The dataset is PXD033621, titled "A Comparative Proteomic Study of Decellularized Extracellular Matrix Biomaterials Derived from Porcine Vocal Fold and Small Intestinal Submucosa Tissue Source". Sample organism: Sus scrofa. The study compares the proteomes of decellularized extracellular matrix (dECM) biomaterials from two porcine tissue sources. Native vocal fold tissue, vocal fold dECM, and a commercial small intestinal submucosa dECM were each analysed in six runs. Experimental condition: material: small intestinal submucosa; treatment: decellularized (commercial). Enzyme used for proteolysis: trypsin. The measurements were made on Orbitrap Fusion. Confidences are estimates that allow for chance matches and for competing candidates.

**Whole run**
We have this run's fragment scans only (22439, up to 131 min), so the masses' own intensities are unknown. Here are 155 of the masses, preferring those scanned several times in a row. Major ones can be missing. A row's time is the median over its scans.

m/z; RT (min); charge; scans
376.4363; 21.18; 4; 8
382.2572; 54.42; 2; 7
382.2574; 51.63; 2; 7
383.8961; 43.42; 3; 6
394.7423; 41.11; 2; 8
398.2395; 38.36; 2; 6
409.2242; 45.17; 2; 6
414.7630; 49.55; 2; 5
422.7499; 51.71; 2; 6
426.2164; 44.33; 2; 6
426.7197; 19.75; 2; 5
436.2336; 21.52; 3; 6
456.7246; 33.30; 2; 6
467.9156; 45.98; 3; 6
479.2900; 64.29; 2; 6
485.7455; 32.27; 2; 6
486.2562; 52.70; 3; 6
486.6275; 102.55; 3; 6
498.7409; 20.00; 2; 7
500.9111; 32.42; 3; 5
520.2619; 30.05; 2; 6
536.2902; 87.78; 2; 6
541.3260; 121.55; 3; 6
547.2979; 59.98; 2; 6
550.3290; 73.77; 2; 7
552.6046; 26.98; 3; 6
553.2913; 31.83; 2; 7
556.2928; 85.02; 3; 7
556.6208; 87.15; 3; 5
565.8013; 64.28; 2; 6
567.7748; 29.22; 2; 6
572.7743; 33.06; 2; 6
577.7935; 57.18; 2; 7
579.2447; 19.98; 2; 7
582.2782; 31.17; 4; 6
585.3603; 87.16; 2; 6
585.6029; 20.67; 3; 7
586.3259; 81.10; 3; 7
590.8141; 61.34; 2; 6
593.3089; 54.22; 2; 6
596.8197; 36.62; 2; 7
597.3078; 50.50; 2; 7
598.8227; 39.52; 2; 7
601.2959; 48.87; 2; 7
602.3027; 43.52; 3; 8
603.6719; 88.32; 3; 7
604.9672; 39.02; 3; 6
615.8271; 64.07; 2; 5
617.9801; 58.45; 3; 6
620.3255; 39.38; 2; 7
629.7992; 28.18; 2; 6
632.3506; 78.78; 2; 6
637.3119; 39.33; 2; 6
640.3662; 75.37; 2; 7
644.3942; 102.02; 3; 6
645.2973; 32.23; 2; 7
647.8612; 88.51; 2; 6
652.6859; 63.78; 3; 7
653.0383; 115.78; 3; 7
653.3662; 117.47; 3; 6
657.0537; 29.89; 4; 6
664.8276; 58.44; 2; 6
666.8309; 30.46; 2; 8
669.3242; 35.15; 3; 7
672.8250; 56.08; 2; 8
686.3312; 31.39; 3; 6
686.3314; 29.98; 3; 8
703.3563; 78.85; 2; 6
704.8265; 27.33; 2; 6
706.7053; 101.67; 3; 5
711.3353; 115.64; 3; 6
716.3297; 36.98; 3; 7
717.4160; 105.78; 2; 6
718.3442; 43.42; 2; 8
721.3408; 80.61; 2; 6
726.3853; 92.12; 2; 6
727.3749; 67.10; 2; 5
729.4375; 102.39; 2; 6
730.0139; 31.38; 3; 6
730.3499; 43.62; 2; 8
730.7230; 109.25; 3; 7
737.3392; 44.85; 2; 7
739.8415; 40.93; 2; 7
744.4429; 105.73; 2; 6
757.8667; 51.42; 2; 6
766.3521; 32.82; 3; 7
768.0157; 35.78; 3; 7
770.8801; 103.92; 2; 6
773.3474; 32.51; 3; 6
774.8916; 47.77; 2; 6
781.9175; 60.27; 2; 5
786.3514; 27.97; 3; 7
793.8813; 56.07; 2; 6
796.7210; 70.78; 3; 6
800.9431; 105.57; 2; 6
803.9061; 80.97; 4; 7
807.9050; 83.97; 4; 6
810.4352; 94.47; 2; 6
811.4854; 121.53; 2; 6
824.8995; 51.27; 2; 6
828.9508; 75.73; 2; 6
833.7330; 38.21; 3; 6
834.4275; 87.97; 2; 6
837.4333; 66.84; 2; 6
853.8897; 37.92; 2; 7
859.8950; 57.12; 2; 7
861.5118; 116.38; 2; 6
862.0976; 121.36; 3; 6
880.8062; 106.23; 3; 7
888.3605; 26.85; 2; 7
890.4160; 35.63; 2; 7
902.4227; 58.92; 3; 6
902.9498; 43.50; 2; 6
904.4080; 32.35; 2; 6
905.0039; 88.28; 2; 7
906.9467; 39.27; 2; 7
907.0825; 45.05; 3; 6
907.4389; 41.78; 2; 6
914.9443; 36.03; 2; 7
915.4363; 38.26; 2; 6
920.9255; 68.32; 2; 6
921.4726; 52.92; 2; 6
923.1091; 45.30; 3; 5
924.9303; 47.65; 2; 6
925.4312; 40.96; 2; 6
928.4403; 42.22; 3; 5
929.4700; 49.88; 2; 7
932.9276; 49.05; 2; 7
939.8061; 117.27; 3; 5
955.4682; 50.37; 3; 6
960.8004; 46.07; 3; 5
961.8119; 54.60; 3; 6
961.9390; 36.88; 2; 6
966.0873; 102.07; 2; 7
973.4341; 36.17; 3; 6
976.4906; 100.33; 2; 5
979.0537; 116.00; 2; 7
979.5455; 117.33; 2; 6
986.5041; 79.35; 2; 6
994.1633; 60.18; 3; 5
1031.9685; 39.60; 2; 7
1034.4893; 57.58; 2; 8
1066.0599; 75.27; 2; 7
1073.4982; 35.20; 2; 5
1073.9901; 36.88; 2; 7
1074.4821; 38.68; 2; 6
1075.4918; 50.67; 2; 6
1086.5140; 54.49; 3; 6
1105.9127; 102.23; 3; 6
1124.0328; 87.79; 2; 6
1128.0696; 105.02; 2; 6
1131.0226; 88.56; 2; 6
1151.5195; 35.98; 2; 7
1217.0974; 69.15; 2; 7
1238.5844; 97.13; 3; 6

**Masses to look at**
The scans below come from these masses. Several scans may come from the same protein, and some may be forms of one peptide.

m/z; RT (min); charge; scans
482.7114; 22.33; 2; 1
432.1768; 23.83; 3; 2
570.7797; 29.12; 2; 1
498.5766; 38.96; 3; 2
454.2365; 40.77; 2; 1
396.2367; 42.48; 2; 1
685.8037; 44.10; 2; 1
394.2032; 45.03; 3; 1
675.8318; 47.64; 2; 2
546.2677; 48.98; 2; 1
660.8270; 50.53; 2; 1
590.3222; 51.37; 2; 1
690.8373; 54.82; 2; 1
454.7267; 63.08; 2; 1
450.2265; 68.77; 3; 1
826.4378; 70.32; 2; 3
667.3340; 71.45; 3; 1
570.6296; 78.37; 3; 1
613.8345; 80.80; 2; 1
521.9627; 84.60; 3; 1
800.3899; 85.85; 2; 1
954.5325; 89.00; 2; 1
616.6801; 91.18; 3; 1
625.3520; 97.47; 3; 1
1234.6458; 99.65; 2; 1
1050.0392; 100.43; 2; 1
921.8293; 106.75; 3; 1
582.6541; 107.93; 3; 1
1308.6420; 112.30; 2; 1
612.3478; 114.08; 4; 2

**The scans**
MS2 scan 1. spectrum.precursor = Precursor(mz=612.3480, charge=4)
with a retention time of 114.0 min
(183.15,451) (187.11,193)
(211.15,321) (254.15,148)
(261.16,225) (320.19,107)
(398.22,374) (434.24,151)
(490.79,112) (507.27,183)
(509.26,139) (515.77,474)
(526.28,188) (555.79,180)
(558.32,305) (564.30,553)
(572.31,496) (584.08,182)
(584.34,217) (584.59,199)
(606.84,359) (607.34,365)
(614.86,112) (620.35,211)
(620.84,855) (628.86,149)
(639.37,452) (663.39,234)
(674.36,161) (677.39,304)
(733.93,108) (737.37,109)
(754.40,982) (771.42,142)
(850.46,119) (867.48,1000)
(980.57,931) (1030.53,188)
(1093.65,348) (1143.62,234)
ID: IPPGVFSK(+58.01)LENLLLLDLQHNK (likely)
Protein: Proline and arginine rich end leucine rich repeat protein (PRELP, A0A8D0N186), if the peptide is right
Peaks accounted for: 261.16 [y2], 398.22 [y3], 526.28 [y4], 639.37 [y5], 320.19 [y5++], 754.40 [y6], 867.48 [y7], 434.24 [y7++], 980.57 [y8], 490.79 [y8++], 1093.65 [y9], 584.08 [y20++++], 211.15 [b2], 620.84 [b11++], 677.39 [b12++], 733.93 [b13++], 509.26 [y4-NH3], 737.37 [y6-NH3], 850.46 [y7-NH3], 183.15 [a2], 254.15 [int PGV], 674.36 [int PGVFSK(+58.01)], 584.34 [y20++++ isotope], 584.59 [y20++++ 2nd isotope]

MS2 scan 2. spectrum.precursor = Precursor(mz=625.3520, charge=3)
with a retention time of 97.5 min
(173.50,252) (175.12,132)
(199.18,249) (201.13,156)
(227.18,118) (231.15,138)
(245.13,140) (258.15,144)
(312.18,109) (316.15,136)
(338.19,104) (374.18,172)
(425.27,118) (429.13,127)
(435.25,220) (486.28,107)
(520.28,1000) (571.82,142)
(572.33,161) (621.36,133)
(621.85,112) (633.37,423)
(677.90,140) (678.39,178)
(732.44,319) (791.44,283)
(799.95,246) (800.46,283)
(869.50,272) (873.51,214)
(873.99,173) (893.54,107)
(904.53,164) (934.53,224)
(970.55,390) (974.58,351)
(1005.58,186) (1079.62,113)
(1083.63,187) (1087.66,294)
ID: KFSLDSLITHVLPFEK (probable)
Protein: alcohol dehydrogenase (ADH1C, A0A5G2QDU0)
Peaks accounted for: 520.28 [y4], 633.37 [y5], 732.44 [y6], 869.50 [y7], 435.25 [y7++], 970.55 [y8], 1083.63 [y9], 791.44 [b7], 904.53 [b8], 1005.58 [b9], 571.82 [b10++], 621.36 [b11++], 677.90 [b12++], 258.15 [y2-H2O], 199.18 [int LI-CO], 201.13 [int SL], 227.18 [int LI], 245.13 [int PF], 316.15 [int SLD], 338.19 [int THV], 374.18 [int PFE], 572.33 [b10++ isotope]

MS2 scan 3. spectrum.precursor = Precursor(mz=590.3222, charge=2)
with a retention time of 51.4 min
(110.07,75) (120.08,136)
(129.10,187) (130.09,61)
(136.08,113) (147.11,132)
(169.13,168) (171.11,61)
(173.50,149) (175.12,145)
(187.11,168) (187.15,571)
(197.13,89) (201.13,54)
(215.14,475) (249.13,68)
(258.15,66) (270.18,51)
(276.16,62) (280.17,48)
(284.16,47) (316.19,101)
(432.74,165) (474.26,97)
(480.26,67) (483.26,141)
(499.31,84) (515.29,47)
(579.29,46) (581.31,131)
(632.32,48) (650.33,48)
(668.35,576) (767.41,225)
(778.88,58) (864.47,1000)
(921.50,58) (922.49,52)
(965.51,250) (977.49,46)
ID: TLTPVSTAYAR (confident)
Protein: Bifunctional purine biosynthesis protein ATIC (ATIC, A0A4X1UQT7)
Peaks accounted for: 175.12 [y1], 480.26 [y4], 581.31 [y5], 668.35 [y6], 767.41 [y7], 864.47 [y8], 432.74 [y8++], 965.51 [y9], 483.26 [y9++], 215.14 [b2], 316.19 [b3], 650.33 [y6-H2O], 474.26 [y9-H2O++], 197.13 [b2-H2O], 187.15 [a2], 187.11 [int VS], 284.16 [int PVS], 136.08 [immonium Y]

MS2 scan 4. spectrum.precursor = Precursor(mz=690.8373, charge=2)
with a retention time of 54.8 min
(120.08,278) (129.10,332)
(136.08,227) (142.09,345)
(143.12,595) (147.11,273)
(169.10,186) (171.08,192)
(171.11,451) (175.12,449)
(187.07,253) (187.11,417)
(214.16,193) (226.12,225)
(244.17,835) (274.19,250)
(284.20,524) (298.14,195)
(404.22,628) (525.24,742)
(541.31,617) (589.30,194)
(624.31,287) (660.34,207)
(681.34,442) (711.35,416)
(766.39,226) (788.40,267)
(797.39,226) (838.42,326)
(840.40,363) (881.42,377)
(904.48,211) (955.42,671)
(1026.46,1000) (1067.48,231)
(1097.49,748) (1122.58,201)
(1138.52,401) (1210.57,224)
ID: GILAADESVGSM(+31.99)AK (probable)
Protein: Fructose-bisphosphate aldolase (ALDOC, A0A4X1TPV9)
Peaks accounted for: 147.11 [y1], 525.24 [y5], 624.31 [y6], 711.35 [y7], 840.40 [y8], 955.42 [y9], 1026.46 [y10], 1097.49 [y11], 1210.57 [y12], 171.11 [b2], 284.20 [b3], 541.31 [b6], 129.10 [y1-H2O], 143.12 [a2], 169.10 [int SV-H2O], 187.07 [int AD], 187.11 [int SV]

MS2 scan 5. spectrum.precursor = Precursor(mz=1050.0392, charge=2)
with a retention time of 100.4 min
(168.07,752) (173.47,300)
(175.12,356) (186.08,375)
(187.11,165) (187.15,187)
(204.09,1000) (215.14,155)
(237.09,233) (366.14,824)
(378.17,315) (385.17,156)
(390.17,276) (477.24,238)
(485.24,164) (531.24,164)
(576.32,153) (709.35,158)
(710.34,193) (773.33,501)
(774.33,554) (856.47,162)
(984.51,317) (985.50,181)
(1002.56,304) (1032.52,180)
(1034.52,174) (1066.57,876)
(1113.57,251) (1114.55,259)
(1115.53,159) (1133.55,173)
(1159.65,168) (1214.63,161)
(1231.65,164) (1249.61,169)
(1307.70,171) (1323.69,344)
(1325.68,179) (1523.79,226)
ID: DVYVVTDQIPIFVTM(+15.99)SQK (probable)
Protein: Transmembrane glycoprotein NMB (GPNMB, A0A4X1T3F0)
Peaks accounted for: 709.35 [y6], 1066.57 [y9], 1307.70 [y11], 1523.79 [y13], 378.17 [b3], 477.24 [b4], 576.32 [b5], 1113.57 [b10-NH3], 187.11 [a2]

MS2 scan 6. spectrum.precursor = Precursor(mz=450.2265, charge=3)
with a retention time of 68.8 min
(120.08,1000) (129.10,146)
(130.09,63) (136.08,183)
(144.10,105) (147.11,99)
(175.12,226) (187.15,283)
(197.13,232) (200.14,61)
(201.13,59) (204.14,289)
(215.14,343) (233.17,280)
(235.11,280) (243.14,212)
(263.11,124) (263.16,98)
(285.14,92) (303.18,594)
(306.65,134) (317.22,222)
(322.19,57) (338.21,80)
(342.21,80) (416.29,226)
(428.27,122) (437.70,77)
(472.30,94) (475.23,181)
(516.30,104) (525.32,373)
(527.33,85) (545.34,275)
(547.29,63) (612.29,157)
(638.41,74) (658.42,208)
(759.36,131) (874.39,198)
ID: FLTLDFHGDQR (confident)
Protein: Liver carboxylesterase (Q29550)
Peaks accounted for: 175.12 [y1], 303.18 [y2], 475.23 [y4], 612.29 [y5], 306.65 [y5++], 759.36 [y6], 874.39 [y7], 437.70 [y7++], 233.17 [a2], 120.08 [immonium F]

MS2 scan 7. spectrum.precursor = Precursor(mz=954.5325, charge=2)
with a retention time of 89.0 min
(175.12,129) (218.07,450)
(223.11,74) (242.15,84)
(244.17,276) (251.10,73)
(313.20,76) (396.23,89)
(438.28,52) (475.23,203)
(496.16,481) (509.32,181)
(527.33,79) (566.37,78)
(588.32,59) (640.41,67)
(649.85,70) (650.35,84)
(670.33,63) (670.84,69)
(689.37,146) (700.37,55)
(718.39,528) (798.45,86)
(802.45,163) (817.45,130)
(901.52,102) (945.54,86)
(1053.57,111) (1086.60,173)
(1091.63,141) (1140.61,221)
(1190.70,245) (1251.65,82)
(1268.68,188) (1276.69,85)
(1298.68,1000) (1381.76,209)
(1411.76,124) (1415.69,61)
ID: AAVATLLQSVHVPEFTPK (confident)
Protein: Ubiquitin-like modifier-activating enzyme 1 (UBA1, A0A5K1U589)
Peaks accounted for: 244.17 [y2], 718.39 [y6], 817.45 [y7], 1053.57 [y9], 1140.61 [y10], 1268.68 [y11], 1381.76 [y12], 798.45 [y14++], 242.15 [b3], 527.33 [b6], 640.41 [b7], 1091.63 [b11], 1190.70 [b12], 700.37 [y6-H2O], 1251.65 [y11-NH3], 396.23 [b5-H2O], 509.32 [b6-H2O], 945.54 [prec-H2O++]

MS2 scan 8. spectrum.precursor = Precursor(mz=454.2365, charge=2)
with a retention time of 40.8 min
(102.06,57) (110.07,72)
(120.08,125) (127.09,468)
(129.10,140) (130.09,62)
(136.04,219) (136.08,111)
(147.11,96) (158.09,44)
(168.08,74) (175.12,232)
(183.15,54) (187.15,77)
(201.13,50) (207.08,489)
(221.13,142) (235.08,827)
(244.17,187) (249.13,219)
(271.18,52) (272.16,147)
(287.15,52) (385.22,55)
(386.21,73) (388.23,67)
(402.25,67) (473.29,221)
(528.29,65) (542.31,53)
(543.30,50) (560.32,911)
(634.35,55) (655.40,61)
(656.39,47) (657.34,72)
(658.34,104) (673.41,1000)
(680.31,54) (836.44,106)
ID: AM(+31.99)LSANIR (probable)
Protein: Clathrin heavy chain (CLTC, A0A8D1AA85)
Peaks accounted for: 175.12 [y1], 402.25 [y3], 473.29 [y4], 560.32 [y5], 673.41 [y6], 836.44 [y7], 235.08 [b2], 158.09 [y1-NH3], 271.18 [y2-NH3], 385.22 [y3-NH3], 542.31 [y5-H2O], 655.40 [y6-H2O], 207.08 [a2], 201.13 [int LS], 272.16 [int LSA], 386.21 [int LSAN]

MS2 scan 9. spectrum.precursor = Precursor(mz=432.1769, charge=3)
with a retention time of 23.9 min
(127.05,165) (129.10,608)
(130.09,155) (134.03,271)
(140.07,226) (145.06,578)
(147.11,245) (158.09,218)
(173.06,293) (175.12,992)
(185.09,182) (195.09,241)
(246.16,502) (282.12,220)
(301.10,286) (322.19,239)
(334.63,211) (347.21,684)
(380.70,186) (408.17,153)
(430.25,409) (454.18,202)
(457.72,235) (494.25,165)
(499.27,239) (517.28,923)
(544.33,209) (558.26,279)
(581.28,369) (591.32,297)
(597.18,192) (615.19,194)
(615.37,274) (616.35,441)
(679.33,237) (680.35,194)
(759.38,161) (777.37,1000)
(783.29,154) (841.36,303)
ID: N(+0.98)GSGHC(+58.01)VSM(+15.99)TAR (confident)
Protein: C-type lectin domain-containing protein (LOC110255185, I3LEF9)
Peaks accounted for: 175.12 [y1], 246.16 [y2], 347.21 [y3], 494.25 [y4], 581.28 [y5], 680.35 [y6], 841.36 [y7], 173.06 [b2], 454.18 [b5], 615.19 [b6], 158.09 [y1-NH3], 430.25 [y4-CH4SO], 517.28 [y5-CH4SO], 616.35 [y6-CH4SO], 777.37 [y7-CH4SO], 597.18 [b6-H2O], 783.29 [b8-H2O], 145.06 [a2], 282.12 [int SGH]

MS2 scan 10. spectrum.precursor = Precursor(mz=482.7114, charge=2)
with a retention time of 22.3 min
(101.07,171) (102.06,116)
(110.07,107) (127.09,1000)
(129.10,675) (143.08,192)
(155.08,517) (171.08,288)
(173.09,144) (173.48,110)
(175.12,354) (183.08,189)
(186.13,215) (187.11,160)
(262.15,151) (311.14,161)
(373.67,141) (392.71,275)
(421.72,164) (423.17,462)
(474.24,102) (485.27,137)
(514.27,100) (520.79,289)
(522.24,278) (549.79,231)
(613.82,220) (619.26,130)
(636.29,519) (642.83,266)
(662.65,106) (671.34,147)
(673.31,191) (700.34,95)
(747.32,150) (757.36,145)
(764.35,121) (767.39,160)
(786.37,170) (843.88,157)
ID: EAQNVC(+58.01)SR (confident)
Protein: C-type lectin domain-containing protein (LOC110255185, I3LEF9)
Peaks accounted for: 175.12 [y1], 262.15 [y2], 423.17 [y3], 522.24 [y4], 636.29 [y5], 764.35 [y6], 619.26 [y5-NH3], 747.32 [y6-NH3], 373.67 [y6-H2O++], 183.08 [b2-H2O], 311.14 [b3-H2O], 102.06 [a1], 173.09 [a2], 101.07 [immonium Q]

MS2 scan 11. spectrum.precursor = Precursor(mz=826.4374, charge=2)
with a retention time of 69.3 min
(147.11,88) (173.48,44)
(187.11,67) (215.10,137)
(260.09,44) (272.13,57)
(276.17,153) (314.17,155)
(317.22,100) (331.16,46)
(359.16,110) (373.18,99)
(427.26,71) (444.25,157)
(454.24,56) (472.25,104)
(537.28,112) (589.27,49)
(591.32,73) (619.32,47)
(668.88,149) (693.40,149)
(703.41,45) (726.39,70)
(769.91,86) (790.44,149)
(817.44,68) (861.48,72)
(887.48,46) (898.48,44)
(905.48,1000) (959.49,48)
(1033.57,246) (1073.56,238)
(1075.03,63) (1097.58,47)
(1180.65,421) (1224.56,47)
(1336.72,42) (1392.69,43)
ID: LSDGVFKPDTFQGLK (confident)
Protein: Proline and arginine rich end leucine rich repeat protein (PRELP, A0A8D0N186)
Peaks accounted for: 147.11 [y1], 317.22 [y3], 693.40 [y6], 905.48 [y8], 1033.57 [y9], 1180.65 [y10], 668.88 [y12++], 726.39 [y13++], 769.91 [y14++], 373.18 [b4], 472.25 [b5], 619.32 [b6], 959.49 [b9], 1392.69 [b13], 887.48 [y8-H2O], 454.24 [b5-H2O], 444.25 [a5], 591.32 [a6], 817.44 [prec-H2O++], 260.09 [int SDG], 272.13 [int DGV], 276.17 [int FK], 359.16 [int SDGV], 589.27 [int PDTFQ]

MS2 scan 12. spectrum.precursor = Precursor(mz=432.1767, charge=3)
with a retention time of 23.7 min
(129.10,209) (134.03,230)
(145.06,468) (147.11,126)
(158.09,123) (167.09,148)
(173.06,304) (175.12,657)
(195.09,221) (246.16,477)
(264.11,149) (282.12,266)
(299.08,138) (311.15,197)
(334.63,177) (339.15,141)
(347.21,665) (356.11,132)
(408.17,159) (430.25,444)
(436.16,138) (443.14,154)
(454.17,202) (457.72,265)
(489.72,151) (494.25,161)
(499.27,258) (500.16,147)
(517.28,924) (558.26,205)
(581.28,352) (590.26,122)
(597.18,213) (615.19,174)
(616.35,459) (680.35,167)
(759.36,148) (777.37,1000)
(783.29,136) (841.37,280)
Same precursor as scan 9 and at about the same time. Shared peaks include that scan's b6, y1, y2, y3, y4, y5, y6 and y7.
ID: N(+0.98)GSGHC(+58.01)VSM(+15.99)TAR (confident)
Protein: C-type lectin domain-containing protein (LOC110255185, I3LEF9)
Peaks accounted for: 175.12 [y1], 246.16 [y2], 347.21 [y3], 494.25 [y4], 581.28 [y5], 680.35 [y6], 841.37 [y7], 489.72 [y8++], 590.26 [y11++], 173.06 [b2], 454.17 [b5], 615.19 [b6], 158.09 [y1-NH3], 430.25 [y4-CH4SO], 517.28 [y5-CH4SO], 616.35 [y6-CH4SO], 777.37 [y7-CH4SO], 457.72 [y8-CH4SO++], 558.26 [y11-CH4SO++], 436.16 [b5-H2O], 597.18 [b6-H2O], 783.29 [b8-H2O], 145.06 [a2], 167.09 [int GH-CO], 195.09 [int GH], 264.11 [int SGH-H2O], 282.12 [int SGH], 299.08 [int HC(+58.01)], 339.15 [int GSGH], 356.11 [int GHC(+58.01)], 443.14 [int SGHC(+58.01)]

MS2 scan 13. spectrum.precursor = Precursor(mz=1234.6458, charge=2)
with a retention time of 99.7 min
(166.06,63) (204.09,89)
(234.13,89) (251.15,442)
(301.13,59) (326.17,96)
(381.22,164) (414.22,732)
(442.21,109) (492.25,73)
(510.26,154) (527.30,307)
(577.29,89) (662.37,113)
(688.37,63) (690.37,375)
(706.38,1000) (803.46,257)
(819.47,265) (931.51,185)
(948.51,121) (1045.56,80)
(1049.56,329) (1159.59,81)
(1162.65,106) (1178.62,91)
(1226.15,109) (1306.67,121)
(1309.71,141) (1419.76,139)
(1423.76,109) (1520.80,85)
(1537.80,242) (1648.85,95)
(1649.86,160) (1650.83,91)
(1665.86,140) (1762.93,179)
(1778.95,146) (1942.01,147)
ID: IHYLYLQNNFITELPVESFK (confident)
Protein: Proline and arginine rich end leucine rich repeat protein (PRELP, A0A8D0N186)
Peaks accounted for: 381.22 [y3], 510.26 [y4], 706.38 [y6], 819.47 [y7], 948.51 [y8], 1049.56 [y9], 1162.65 [y10], 1309.71 [y11], 1423.76 [y12], 1537.80 [y13], 1665.86 [y14], 1778.95 [y15], 1942.01 [y16], 251.15 [b2], 414.22 [b3], 527.30 [b4], 690.37 [b5], 803.46 [b6], 931.51 [b7], 1045.56 [b8], 1159.59 [b9], 1306.67 [b10], 1419.76 [b11], 1520.80 [b12], 1649.86 [b13], 1762.93 [b14], 492.25 [y4-H2O], 688.37 [y6-H2O], 1648.85 [y14-NH3], 662.37 [a5], 1226.15 [prec-NH3++], 301.13 [int HY], 326.17 [int PVE], 577.29 [int HYLY]

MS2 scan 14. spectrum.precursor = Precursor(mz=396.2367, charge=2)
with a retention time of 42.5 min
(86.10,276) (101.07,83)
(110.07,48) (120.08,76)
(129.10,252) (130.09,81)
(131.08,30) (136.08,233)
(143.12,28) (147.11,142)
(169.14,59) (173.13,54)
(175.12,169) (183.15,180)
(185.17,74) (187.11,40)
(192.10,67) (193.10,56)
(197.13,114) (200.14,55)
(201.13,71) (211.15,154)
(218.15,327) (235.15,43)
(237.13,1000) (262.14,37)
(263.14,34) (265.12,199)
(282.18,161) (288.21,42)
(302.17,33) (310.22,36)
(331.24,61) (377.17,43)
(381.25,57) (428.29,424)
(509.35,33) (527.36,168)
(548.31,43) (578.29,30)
ID: TYVPIAK (confident)
Protein: Transmembrane glycoprotein NMB (GPNMB, A0A4X1T3F0)
Peaks accounted for: 147.11 [y1], 218.15 [y2], 331.24 [y3], 428.29 [y4], 527.36 [y5], 265.12 [b2], 129.10 [y1-H2O], 130.09 [y1-NH3], 200.14 [y2-H2O], 201.13 [y2-NH3], 237.13 [a2], 169.14 [int VP-CO], 183.15 [int PI-CO], 197.13 [int VP], 211.15 [int PI], 235.15 [int YV-CO], 263.14 [int YV], 282.18 [int PIA], 310.22 [int VPI], 381.25 [int VPIA], 86.10 [immonium L/I], 136.08 [immonium Y]

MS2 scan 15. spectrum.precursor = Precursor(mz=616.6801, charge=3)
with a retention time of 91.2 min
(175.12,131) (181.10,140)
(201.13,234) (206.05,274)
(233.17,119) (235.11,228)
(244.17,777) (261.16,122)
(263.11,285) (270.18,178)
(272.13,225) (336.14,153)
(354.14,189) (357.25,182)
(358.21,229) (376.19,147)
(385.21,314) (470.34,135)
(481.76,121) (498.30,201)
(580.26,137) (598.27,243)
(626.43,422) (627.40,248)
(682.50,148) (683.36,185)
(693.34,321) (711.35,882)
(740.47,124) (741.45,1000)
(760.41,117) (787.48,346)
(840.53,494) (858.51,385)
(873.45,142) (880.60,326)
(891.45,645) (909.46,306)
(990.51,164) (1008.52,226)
ID: ESHPFLPTVVDGVLLPK (confident)
Protein: Liver carboxylesterase (Q29550)
Peaks accounted for: 244.17 [y2], 357.25 [y3], 470.34 [y4], 626.43 [y6], 741.45 [y7], 840.53 [y8], 354.14 [b3], 598.27 [b5], 711.35 [b6], 909.46 [b8], 1008.52 [b9], 336.14 [b3-H2O], 580.26 [b5-H2O], 693.34 [b6-H2O], 891.45 [b8-H2O], 990.51 [b9-H2O], 683.36 [a6], 201.13 [int TV], 233.17 [int FL-CO], 261.16 [int FL], 270.18 [int GVL], 272.13 [int VDG], 358.21 [int PFL], 385.21 [int DGVL]

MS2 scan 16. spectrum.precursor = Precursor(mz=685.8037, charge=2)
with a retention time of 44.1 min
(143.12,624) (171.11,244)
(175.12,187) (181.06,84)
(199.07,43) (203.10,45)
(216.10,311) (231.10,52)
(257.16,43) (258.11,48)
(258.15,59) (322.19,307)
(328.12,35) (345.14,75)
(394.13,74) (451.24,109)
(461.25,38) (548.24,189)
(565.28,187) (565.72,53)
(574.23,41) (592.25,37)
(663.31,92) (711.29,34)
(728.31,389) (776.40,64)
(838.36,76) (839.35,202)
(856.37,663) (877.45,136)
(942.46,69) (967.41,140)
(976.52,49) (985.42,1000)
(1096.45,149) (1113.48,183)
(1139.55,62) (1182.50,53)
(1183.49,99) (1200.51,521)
ID: GISQEQM(+31.99)NEFR (probable)
Protein: a variant or close relative of Alpha-actinin-4 isoform 1 (A0A481CHK3)
Peaks accounted for: 175.12 [y1], 322.19 [y2], 451.24 [y3], 565.28 [y4], 728.31 [y5], 856.37 [y6], 985.42 [y7], 1113.48 [y8], 1200.51 [y9], 171.11 [b2], 258.15 [b3], 711.29 [y5-NH3], 838.36 [y6-H2O], 839.35 [y6-NH3], 967.41 [y7-H2O], 1096.45 [y8-NH3], 548.24 [y8-H2O++], 1182.50 [y9-H2O], 1183.49 [y9-NH3], 592.25 [y9-NH3++], 143.12 [a2], 216.10 [int SQ], 258.11 [int QE], 345.14 [int SQE]

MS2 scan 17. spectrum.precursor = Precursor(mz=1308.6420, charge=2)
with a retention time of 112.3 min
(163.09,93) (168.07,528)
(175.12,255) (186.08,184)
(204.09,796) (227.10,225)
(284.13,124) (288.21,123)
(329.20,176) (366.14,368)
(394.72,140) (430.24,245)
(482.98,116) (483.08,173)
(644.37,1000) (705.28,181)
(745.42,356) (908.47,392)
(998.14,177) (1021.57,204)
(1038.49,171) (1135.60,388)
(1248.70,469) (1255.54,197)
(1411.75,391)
ID: LIPEFSEDC(+58.01)LYLNIYTPADLTK (probable)
Protein: a variant or close relative of Liver carboxylesterase (Q29550)
Peaks accounted for: 644.37 [y6], 745.42 [y7], 908.47 [y8], 1021.57 [y9], 1135.60 [y10], 1248.70 [y11], 1411.75 [y12], 227.10 [int PE], 284.13 [int PAD], 705.28 [int PEFSED]

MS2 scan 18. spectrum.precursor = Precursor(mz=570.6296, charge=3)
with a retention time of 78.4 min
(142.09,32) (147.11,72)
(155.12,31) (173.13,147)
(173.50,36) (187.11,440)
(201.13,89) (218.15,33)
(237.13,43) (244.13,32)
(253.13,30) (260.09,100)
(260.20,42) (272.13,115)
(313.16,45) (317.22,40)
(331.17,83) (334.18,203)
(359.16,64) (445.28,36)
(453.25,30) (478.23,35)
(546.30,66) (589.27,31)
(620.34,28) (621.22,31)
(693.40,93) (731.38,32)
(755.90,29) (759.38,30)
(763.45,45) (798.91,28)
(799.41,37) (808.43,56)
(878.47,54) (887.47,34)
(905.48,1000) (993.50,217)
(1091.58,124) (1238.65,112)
Relative to scan 11, this peptide measures about 58.01 Da heavier. The peaks in common include that scan's y1, y3, y6 and y8. Shifted by that mass, divided by the ion's charge: that scan's y9 to 1091.58, y10 to 1238.65, y14++ to 798.91.
ID: LSDGVFK(+58.01)PDTFQGLK (likely)
Protein: Proline and arginine rich end leucine rich repeat protein (PRELP, A0A8D0N186), if the peptide is right
Peaks accounted for: 147.11 [y1], 260.20 [y2], 317.22 [y3], 445.28 [y4], 693.40 [y6], 808.43 [y7], 905.48 [y8], 453.25 [y8++], 1091.58 [y9], 546.30 [y9++], 1238.65 [y10], 798.91 [y14++], 201.13 [b2], 887.47 [y8-H2O], 173.13 [a2], 260.09 [int SDG], 272.13 [int DGV], 334.18 [int FK(+58.01)], 359.16 [int SDGV], 589.27 [int PDTFQ], 799.41 [y14++ isotope]

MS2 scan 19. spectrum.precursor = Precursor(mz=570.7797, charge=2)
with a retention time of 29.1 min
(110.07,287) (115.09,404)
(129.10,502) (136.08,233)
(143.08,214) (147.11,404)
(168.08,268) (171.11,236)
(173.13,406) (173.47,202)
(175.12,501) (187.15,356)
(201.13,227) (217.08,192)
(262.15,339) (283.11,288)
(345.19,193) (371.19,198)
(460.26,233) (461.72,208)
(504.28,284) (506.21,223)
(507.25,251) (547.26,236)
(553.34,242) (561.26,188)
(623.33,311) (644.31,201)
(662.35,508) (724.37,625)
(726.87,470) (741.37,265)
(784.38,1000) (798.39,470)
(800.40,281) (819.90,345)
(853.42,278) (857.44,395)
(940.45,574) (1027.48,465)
ID: LSSETYNQAK (confident)
Protein: tRNA (cytosine(34)-C(5))-methyltransferase (NSUN2, A0A5G2QSP5)
Peaks accounted for: 147.11 [y1], 460.26 [y4], 623.33 [y5], 724.37 [y6], 853.42 [y7], 940.45 [y8], 1027.48 [y9], 201.13 [b2], 129.10 [y1-H2O], 461.72 [y8-H2O++], 173.13 [a2], 136.08 [immonium Y]

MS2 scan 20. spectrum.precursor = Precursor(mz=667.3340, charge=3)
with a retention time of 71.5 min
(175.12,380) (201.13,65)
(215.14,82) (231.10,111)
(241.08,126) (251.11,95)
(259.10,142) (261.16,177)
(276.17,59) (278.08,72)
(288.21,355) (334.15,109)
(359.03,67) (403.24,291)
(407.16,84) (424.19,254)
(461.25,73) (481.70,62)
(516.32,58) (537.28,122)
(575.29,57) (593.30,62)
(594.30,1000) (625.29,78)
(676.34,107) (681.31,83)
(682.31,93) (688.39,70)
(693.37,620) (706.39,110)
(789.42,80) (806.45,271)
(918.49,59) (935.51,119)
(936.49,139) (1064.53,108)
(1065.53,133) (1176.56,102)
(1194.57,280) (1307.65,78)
ID: FKSETITEEELVGLM(+31.99)NK (probable)
Protein: Carbonyl reductase (NADPH) (A0A481BPQ4)
Peaks accounted for: 261.16 [y2], 424.19 [y3], 537.28 [y4], 594.30 [y5], 693.37 [y6], 806.45 [y7], 935.51 [y8], 1064.53 [y9], 276.17 [b2], 593.30 [b5], 706.39 [b6], 936.49 [b8], 1065.53 [b9], 1194.57 [b10], 1307.65 [b11], 407.16 [y3-NH3], 676.34 [y6-NH3], 575.29 [b5-H2O], 789.42 [b7-H2O], 1176.56 [b10-H2O], 215.14 [int TI], 231.10 [int ET], 241.08 [int EE-H2O], 259.10 [int EE], 278.08 [int M(+31.99)N], 334.15 [int GLM(+31.99)]

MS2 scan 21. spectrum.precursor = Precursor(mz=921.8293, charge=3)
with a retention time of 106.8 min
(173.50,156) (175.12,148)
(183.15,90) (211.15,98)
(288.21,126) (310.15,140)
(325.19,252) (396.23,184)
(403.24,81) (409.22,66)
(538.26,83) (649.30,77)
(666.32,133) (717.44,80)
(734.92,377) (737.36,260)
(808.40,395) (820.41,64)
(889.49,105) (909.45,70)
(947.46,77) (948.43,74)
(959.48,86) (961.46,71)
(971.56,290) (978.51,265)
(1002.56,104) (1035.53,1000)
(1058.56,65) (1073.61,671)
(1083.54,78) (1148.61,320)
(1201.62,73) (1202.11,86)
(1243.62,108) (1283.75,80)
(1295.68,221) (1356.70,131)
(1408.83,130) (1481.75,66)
ID: KLAYVAAGDLAPINAFIGGLAAQEVM(+31.99)K (probable)
Protein: Ubiquitin-like modifier-activating enzyme 1 (UBA1, A0A5K1U589)
Peaks accounted for: 310.15 [y2], 409.22 [y3], 538.26 [y4], 666.32 [y5], 737.36 [y6], 808.40 [y7], 978.51 [y9], 1035.53 [y10], 1148.61 [y11], 1295.68 [y12], 717.44 [b7], 889.49 [b9], 1073.61 [b11], 1283.75 [b13], 734.92 [b15++], 649.30 [y5-NH3], 183.15 [int PI-CO], 211.15 [int PI], 325.19 [int PIN], 396.23 [int APIN]

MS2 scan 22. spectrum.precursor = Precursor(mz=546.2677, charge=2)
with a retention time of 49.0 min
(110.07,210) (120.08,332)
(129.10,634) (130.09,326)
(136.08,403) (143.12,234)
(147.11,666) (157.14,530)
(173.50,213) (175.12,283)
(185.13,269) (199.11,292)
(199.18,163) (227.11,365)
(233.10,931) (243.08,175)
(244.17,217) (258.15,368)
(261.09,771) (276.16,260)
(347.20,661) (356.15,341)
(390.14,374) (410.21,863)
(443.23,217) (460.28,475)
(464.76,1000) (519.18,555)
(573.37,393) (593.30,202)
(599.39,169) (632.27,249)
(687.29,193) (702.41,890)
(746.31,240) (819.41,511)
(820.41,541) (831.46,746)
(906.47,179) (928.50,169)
ID: M(+31.99)PEEILAEK (probable)
Protein: Liver carboxylesterase (Q29550)
Peaks accounted for: 147.11 [y1], 276.16 [y2], 347.20 [y3], 460.28 [y4], 573.37 [y5], 702.41 [y6], 831.46 [y7], 928.50 [y8], 464.76 [y8++], 261.09 [b2], 390.14 [b3], 519.18 [b4], 632.27 [b5], 129.10 [y1-H2O], 130.09 [y1-NH3], 258.15 [y2-H2O], 243.08 [b2-H2O], 233.10 [a2], 157.14 [int LA-CO], 185.13 [int LA], 199.11 [int PE-CO], 227.11 [int PE], 356.15 [int PEE]

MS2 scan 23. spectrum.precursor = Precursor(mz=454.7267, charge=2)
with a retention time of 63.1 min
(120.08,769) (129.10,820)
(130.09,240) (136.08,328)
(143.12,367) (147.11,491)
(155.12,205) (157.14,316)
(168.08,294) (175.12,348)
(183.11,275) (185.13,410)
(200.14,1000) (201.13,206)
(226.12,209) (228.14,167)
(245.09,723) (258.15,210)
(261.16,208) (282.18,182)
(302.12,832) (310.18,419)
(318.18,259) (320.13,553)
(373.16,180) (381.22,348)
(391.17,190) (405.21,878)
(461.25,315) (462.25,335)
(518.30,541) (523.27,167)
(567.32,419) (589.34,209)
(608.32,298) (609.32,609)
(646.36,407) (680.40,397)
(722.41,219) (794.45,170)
ID: (+27.99)-FSGAISGNK (probable)
Protein: Ig-like domain-containing protein (A0A8D0NS20)
Peaks accounted for: 147.11 [y1], 261.16 [y2], 318.18 [y3], 405.21 [y4], 518.30 [y5], 589.34 [y6], 646.36 [y7], 320.13 [b3], 391.17 [b4], 129.10 [y1-H2O], 130.09 [y1-NH3], 245.09 [b2-H2O], 302.12 [b3-H2O], 373.16 [b4-H2O], 157.14 [int AI-CO], 183.11 [int IS-H2O], 185.13 [int AI], 201.13 [int IS], 258.15 [int ISG], 120.08 [immonium F]

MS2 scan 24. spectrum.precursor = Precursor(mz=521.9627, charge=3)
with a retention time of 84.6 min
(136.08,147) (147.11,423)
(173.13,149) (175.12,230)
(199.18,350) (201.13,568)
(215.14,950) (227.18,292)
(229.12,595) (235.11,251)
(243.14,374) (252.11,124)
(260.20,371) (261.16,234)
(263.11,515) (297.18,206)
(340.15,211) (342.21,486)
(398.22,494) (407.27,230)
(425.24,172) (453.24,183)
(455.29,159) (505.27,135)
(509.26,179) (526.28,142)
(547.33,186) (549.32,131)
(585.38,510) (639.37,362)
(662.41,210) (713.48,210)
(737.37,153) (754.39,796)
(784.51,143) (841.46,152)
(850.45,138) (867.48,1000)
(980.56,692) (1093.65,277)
ID: LEN(+0.98)LLLLDLQHNK (probable)
Protein: Proline and arginine rich end leucine rich repeat protein (PRELP, A0A8D0N186)
Peaks accounted for: 147.11 [y1], 261.16 [y2], 398.22 [y3], 526.28 [y4], 639.37 [y5], 754.39 [y6], 867.48 [y7], 980.56 [y8], 1093.65 [y9], 547.33 [y9++], 243.14 [b2], 509.26 [y4-NH3], 737.37 [y6-NH3], 850.45 [y7-NH3], 340.15 [b3-H2O], 453.24 [b4-H2O], 215.14 [a2], 199.18 [int LL-CO], 201.13 [int N(+0.98)L-CO], 227.18 [int LL], 229.12 [int N(+0.98)L], 252.11 [int HN], 342.21 [int N(+0.98)LL], 455.29 [int N(+0.98)LLL]

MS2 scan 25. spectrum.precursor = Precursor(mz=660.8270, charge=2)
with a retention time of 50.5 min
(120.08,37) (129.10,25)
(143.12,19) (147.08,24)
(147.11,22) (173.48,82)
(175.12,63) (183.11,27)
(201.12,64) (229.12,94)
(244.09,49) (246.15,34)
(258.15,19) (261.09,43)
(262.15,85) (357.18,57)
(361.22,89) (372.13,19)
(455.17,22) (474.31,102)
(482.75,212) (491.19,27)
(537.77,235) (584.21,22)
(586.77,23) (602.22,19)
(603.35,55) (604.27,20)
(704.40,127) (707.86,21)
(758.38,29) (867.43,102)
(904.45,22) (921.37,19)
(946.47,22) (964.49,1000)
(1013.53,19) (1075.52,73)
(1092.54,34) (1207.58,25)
ID: LDQPM(+31.99)TEIVSR (probable)
Protein: Ubiquitin-like modifier-activating enzyme 1 (UBA1, A0A5K1U589)
Peaks accounted for: 175.12 [y1], 262.15 [y2], 361.22 [y3], 474.31 [y4], 603.35 [y5], 704.40 [y6], 867.43 [y7], 964.49 [y8], 482.75 [y8++], 1092.54 [y9], 1207.58 [y10], 229.12 [b2], 357.18 [b3], 946.47 [y8-H2O], 1075.52 [y9-NH3], 537.77 [y9-H2O++], 201.12 [a2], 244.09 [int DQ], 261.09 [int PM(+31.99)], 491.19 [int PM(+31.99)TE], 604.27 [int PM(+31.99)TEI]

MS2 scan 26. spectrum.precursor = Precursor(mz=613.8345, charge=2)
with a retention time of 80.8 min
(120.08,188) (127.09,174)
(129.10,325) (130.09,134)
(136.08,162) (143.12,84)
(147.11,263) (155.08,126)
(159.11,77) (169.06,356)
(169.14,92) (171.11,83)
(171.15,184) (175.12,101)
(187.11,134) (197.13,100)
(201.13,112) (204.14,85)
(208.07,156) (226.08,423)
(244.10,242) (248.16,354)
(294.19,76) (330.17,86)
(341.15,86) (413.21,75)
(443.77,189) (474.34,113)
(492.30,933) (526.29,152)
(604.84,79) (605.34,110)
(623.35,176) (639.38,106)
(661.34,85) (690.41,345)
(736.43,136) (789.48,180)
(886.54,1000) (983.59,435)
ID: NEPVSLPELTK (possible)
Protein: Gem-associated protein 5 (GEMIN5, A0A8D1SA73), if the peptide is right
Peaks accounted for: 147.11 [y1], 248.16 [y2], 886.54 [y8], 443.77 [y8++], 983.59 [y9], 492.30 [y9++], 244.10 [b2], 341.15 [b3], 129.10 [y1-H2O], 130.09 [y1-NH3], 226.08 [b2-H2O], 604.84 [prec-H2O++], 159.11 [int VS-CO], 169.14 [int PV-CO], 187.11 [int VS], 197.13 [int PV], 201.13 [int SL], 413.21 [int EPVS], 623.35 [int PVSLPE], 605.34 [prec-H2O++ isotope]

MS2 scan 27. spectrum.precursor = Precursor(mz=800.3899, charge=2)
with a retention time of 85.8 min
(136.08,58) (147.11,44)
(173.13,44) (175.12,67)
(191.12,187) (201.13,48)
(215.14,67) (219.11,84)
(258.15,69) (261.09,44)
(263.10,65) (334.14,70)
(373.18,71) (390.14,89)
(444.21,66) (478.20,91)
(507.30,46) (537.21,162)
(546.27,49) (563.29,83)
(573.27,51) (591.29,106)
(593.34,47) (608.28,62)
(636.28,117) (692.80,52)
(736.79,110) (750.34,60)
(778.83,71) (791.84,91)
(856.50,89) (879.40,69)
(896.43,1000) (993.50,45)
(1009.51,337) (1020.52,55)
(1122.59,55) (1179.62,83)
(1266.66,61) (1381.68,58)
ID: AFDSGIIP(+15.99)M(+15.99)EFVNK (likely)
Protein: ATP-citrate synthase (ACLY, A0A8D1NP22), if the peptide is right
Peaks accounted for: 147.11 [y1], 507.30 [y4], 896.43 [y7], 1009.51 [y8], 1122.59 [y9], 1179.62 [y10], 1266.66 [y11], 1381.68 [y12], 219.11 [b2], 334.14 [b3], 478.20 [b5], 591.29 [b6], 879.40 [y7-NH3], 573.27 [b6-H2O], 191.12 [a2], 563.29 [a6], 258.15 [int SGI], 261.09 [int P(+15.99)M(+15.99)], 263.10 [int FD], 373.18 [int DSGI], 390.14 [int P(+15.99)M(+15.99)E], 537.21 [int P(+15.99)M(+15.99)EF], 636.28 [int P(+15.99)M(+15.99)EFV]

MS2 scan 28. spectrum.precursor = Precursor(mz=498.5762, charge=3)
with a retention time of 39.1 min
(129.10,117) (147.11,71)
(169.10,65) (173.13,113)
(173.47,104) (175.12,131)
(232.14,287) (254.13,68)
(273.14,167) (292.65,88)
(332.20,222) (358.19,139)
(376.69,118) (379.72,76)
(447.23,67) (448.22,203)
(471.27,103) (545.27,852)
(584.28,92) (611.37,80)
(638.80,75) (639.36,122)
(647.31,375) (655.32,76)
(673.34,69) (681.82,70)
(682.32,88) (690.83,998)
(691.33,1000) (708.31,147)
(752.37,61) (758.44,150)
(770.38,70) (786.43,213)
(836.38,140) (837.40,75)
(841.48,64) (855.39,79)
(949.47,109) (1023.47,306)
ID: LSNRPAFM(+31.99)PSEGR (probable)
Protein: Alpha-actinin-4 isoform 1 (A0A481CHK3)
Peaks accounted for: 175.12 [y1], 232.14 [y2], 448.22 [y4], 545.27 [y5], 273.14 [y5++], 708.31 [y6], 1023.47 [y9], 647.31 [y11++], 690.83 [y12++], 471.27 [b4], 639.36 [b6], 786.43 [b7], 949.47 [b8], 638.80 [y11-NH3++], 681.82 [y12-H2O++], 173.13 [a2], 611.37 [a6], 758.44 [a7], 169.10 [int PA], 358.19 [int SNR], 682.32 [y12-H2O++ isotope], 691.33 [y12++ isotope]

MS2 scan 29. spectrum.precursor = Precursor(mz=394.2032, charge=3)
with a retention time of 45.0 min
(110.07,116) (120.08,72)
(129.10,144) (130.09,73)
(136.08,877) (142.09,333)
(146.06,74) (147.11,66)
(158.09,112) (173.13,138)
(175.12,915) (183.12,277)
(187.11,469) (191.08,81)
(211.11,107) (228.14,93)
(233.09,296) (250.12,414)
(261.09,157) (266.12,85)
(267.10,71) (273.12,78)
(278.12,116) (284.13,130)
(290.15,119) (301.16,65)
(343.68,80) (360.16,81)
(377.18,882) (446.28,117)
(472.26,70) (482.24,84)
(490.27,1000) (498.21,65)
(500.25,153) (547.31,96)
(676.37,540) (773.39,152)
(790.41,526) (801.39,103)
ID: LNYNK(+58.01)LSDR (likely)
Protein: Proline and arginine rich end leucine rich repeat protein (PRELP, A0A8D0N186), if the peptide is right
Peaks accounted for: 175.12 [y1], 290.15 [y2], 377.18 [y3], 490.27 [y4], 676.37 [y5], 790.41 [y6], 228.14 [b2], 158.09 [y1-NH3], 273.12 [y2-NH3], 360.16 [y3-NH3], 472.26 [y4-H2O], 773.39 [y6-NH3], 211.11 [b2-NH3], 250.12 [int NY-CO], 278.12 [int NY], 301.16 [int NK(+58.01)], 136.08 [immonium Y]

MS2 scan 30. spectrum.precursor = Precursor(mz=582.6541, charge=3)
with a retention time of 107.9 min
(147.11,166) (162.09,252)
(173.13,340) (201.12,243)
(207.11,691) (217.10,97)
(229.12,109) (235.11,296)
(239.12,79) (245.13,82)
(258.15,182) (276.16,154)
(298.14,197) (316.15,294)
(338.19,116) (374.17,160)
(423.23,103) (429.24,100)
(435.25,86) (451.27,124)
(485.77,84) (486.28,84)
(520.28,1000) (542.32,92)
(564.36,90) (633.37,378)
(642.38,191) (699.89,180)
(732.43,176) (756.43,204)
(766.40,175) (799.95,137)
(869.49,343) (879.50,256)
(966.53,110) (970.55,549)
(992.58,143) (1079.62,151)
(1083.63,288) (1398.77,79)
Compared with scan 2, this peptide measures about 128.09 Da lighter. Shared peaks include scan 2's y4, y5, y6, y7, y7++, y8 and y9.
ID: FSLDSLITHVLPFEK (confident)
Protein: alcohol dehydrogenase (ADH1C, A0A5G2QDU0)
Peaks accounted for: 147.11 [y1], 276.16 [y2], 423.23 [y3], 520.28 [y4], 633.37 [y5], 732.43 [y6], 869.49 [y7], 435.25 [y7++], 970.55 [y8], 485.77 [y8++], 1083.63 [y9], 542.32 [y9++], 642.38 [y11++], 1398.77 [y12], 699.89 [y12++], 756.43 [y13++], 799.95 [y14++], 235.11 [b2], 258.15 [y2-H2O], 217.10 [b2-H2O], 207.11 [a2], 173.13 [int SL-CO], 201.12 [int SL], 229.12 [int LD], 239.12 [int TH], 245.13 [int PF], 298.14 [int SLD-H2O], 316.15 [int SLD], 338.19 [int THV], 374.17 [int PFE], 429.24 [int LDSL], 451.27 [int ITHV], 486.28 [y8++ isotope]

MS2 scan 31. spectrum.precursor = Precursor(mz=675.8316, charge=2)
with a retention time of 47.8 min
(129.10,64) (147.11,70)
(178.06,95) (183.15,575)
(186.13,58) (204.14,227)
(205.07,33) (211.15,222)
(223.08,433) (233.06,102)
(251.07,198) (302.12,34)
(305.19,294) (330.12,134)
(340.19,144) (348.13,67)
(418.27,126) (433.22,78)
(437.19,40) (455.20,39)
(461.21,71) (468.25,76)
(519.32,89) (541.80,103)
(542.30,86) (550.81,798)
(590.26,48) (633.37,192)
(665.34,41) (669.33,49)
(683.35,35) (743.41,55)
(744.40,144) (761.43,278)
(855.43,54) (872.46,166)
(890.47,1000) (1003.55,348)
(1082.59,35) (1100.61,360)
ID: MSELEATSVQQK (probable)
Protein: Torsin-1A-interacting protein 1 (TOR1AIP1, A0A8D0S0I0)
Peaks accounted for: 147.11 [y1], 761.43 [y7], 890.47 [y8], 1003.55 [y9], 348.13 [b3], 461.21 [b4], 590.26 [b5], 129.10 [y1-H2O], 743.41 [y7-H2O], 744.40 [y7-NH3], 872.46 [y8-H2O], 330.12 [b3-H2O], 433.22 [a4]

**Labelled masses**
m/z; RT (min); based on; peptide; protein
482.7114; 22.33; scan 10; EAQNVC(+58.01)SR; C-type lectin domain-containing protein (I3LEF9)
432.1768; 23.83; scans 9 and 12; N(+0.98)GSGHC(+58.01)VSM(+15.99)TAR; C-type lectin domain-containing protein (I3LEF9)
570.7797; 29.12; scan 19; LSSETYNQAK; NSUN2
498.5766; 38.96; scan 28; LSNRPAFM(+31.99)PSEGR; Alpha-actinin-4 isoform 1 (A0A481CHK3)
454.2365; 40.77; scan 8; AM(+31.99)LSANIR; CLTC
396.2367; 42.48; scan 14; TYVPIAK; GPNMB
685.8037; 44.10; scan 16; GISQEQM(+31.99)NEFR; a variant or close relative of Alpha-actinin-4 isoform 1 (A0A481CHK3)
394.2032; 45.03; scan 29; LNYNK(+58.01)LSDR (uncertain); PRELP, if the peptide is right
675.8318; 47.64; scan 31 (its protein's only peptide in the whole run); MSELEATSVQQK; TOR1AIP1 (rests on one peptide)
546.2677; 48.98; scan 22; M(+31.99)PEEILAEK; Liver carboxylesterase (Q29550)
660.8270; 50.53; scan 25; LDQPM(+31.99)TEIVSR; UBA1
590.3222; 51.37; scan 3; TLTPVSTAYAR; ATIC
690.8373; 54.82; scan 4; GILAADESVGSM(+31.99)AK; ALDOC
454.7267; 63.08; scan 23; (+27.99)-FSGAISGNK; Ig-like domain-containing protein (A0A8D0NS20)
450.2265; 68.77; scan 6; FLTLDFHGDQR; Liver carboxylesterase (Q29550)
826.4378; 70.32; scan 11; LSDGVFKPDTFQGLK; PRELP
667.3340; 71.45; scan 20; FKSETITEEELVGLM(+31.99)NK; Carbonyl reductase (NADPH) (A0A481BPQ4)
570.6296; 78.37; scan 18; LSDGVFK(+58.01)PDTFQGLK (uncertain); PRELP, if the peptide is right
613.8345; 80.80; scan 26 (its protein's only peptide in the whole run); NEPVSLPELTK (uncertain); GEMIN5, if the peptide is right (rests on one peptide)
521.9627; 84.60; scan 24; LEN(+0.98)LLLLDLQHNK; PRELP
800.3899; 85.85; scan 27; AFDSGIIP(+15.99)M(+15.99)EFVNK (uncertain); ACLY, if the peptide is right
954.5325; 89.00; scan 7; AAVATLLQSVHVPEFTPK; UBA1
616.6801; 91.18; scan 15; ESHPFLPTVVDGVLLPK; Liver carboxylesterase (Q29550)
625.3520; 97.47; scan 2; KFSLDSLITHVLPFEK; ADH1C
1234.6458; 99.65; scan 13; IHYLYLQNNFITELPVESFK; PRELP
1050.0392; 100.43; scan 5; DVYVVTDQIPIFVTM(+15.99)SQK; GPNMB
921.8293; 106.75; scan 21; KLAYVAAGDLAPINAFIGGLAAQEVM(+31.99)K; UBA1
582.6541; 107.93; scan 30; FSLDSLITHVLPFEK; ADH1C
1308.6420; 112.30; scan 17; LIPEFSEDC(+58.01)LYLNIYTPADLTK; a variant or close relative of Liver carboxylesterase (Q29550)
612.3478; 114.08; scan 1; IPPGVFSK(+58.01)LENLLLLDLQHNK (uncertain); PRELP, if the peptide is right

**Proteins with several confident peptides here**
- Scans 2 and 30: 2 peptides of alcohol dehydrogenase (ADH1C, A0A5G2QDU0). These scans cover residues 353-368 of its 388 residues.
- Scans 5 and 14: 2 peptides of Transmembrane glycoprotein NMB (GPNMB, A0A4X1T3F0). These scans cover residues 253-259 and 262-279 of its 587 residues.
- Scans 6, 15, 17 and 22: 4 peptides of Liver carboxylesterase (Q29550) or of its close relatives.
- Scans 7, 21 and 25: 3 peptides of Ubiquitin-like modifier-activating enzyme 1 (UBA1, A0A5K1U589). These scans cover residues 408-434, 808-825 and 1034-1044 of its 1081 residues.
- Scans 9, 10 and 12: 2 peptides of C-type lectin domain-containing protein (LOC110255185, I3LEF9). These scans cover residues 150-157 and 222-233 of its 252 residues.
- Scans 11, 13 and 24: 3 peptides of Proline and arginine rich end leucine rich repeat protein (PRELP, A0A8D0N186). These scans cover residues 146-165 and 236-263 of its 424 residues. Scans 1, 18 and 29 may belong here too.
- Scans 16 and 28: 2 peptides of Alpha-actinin-4 isoform 1 (A0A481CHK3) or of its close relatives.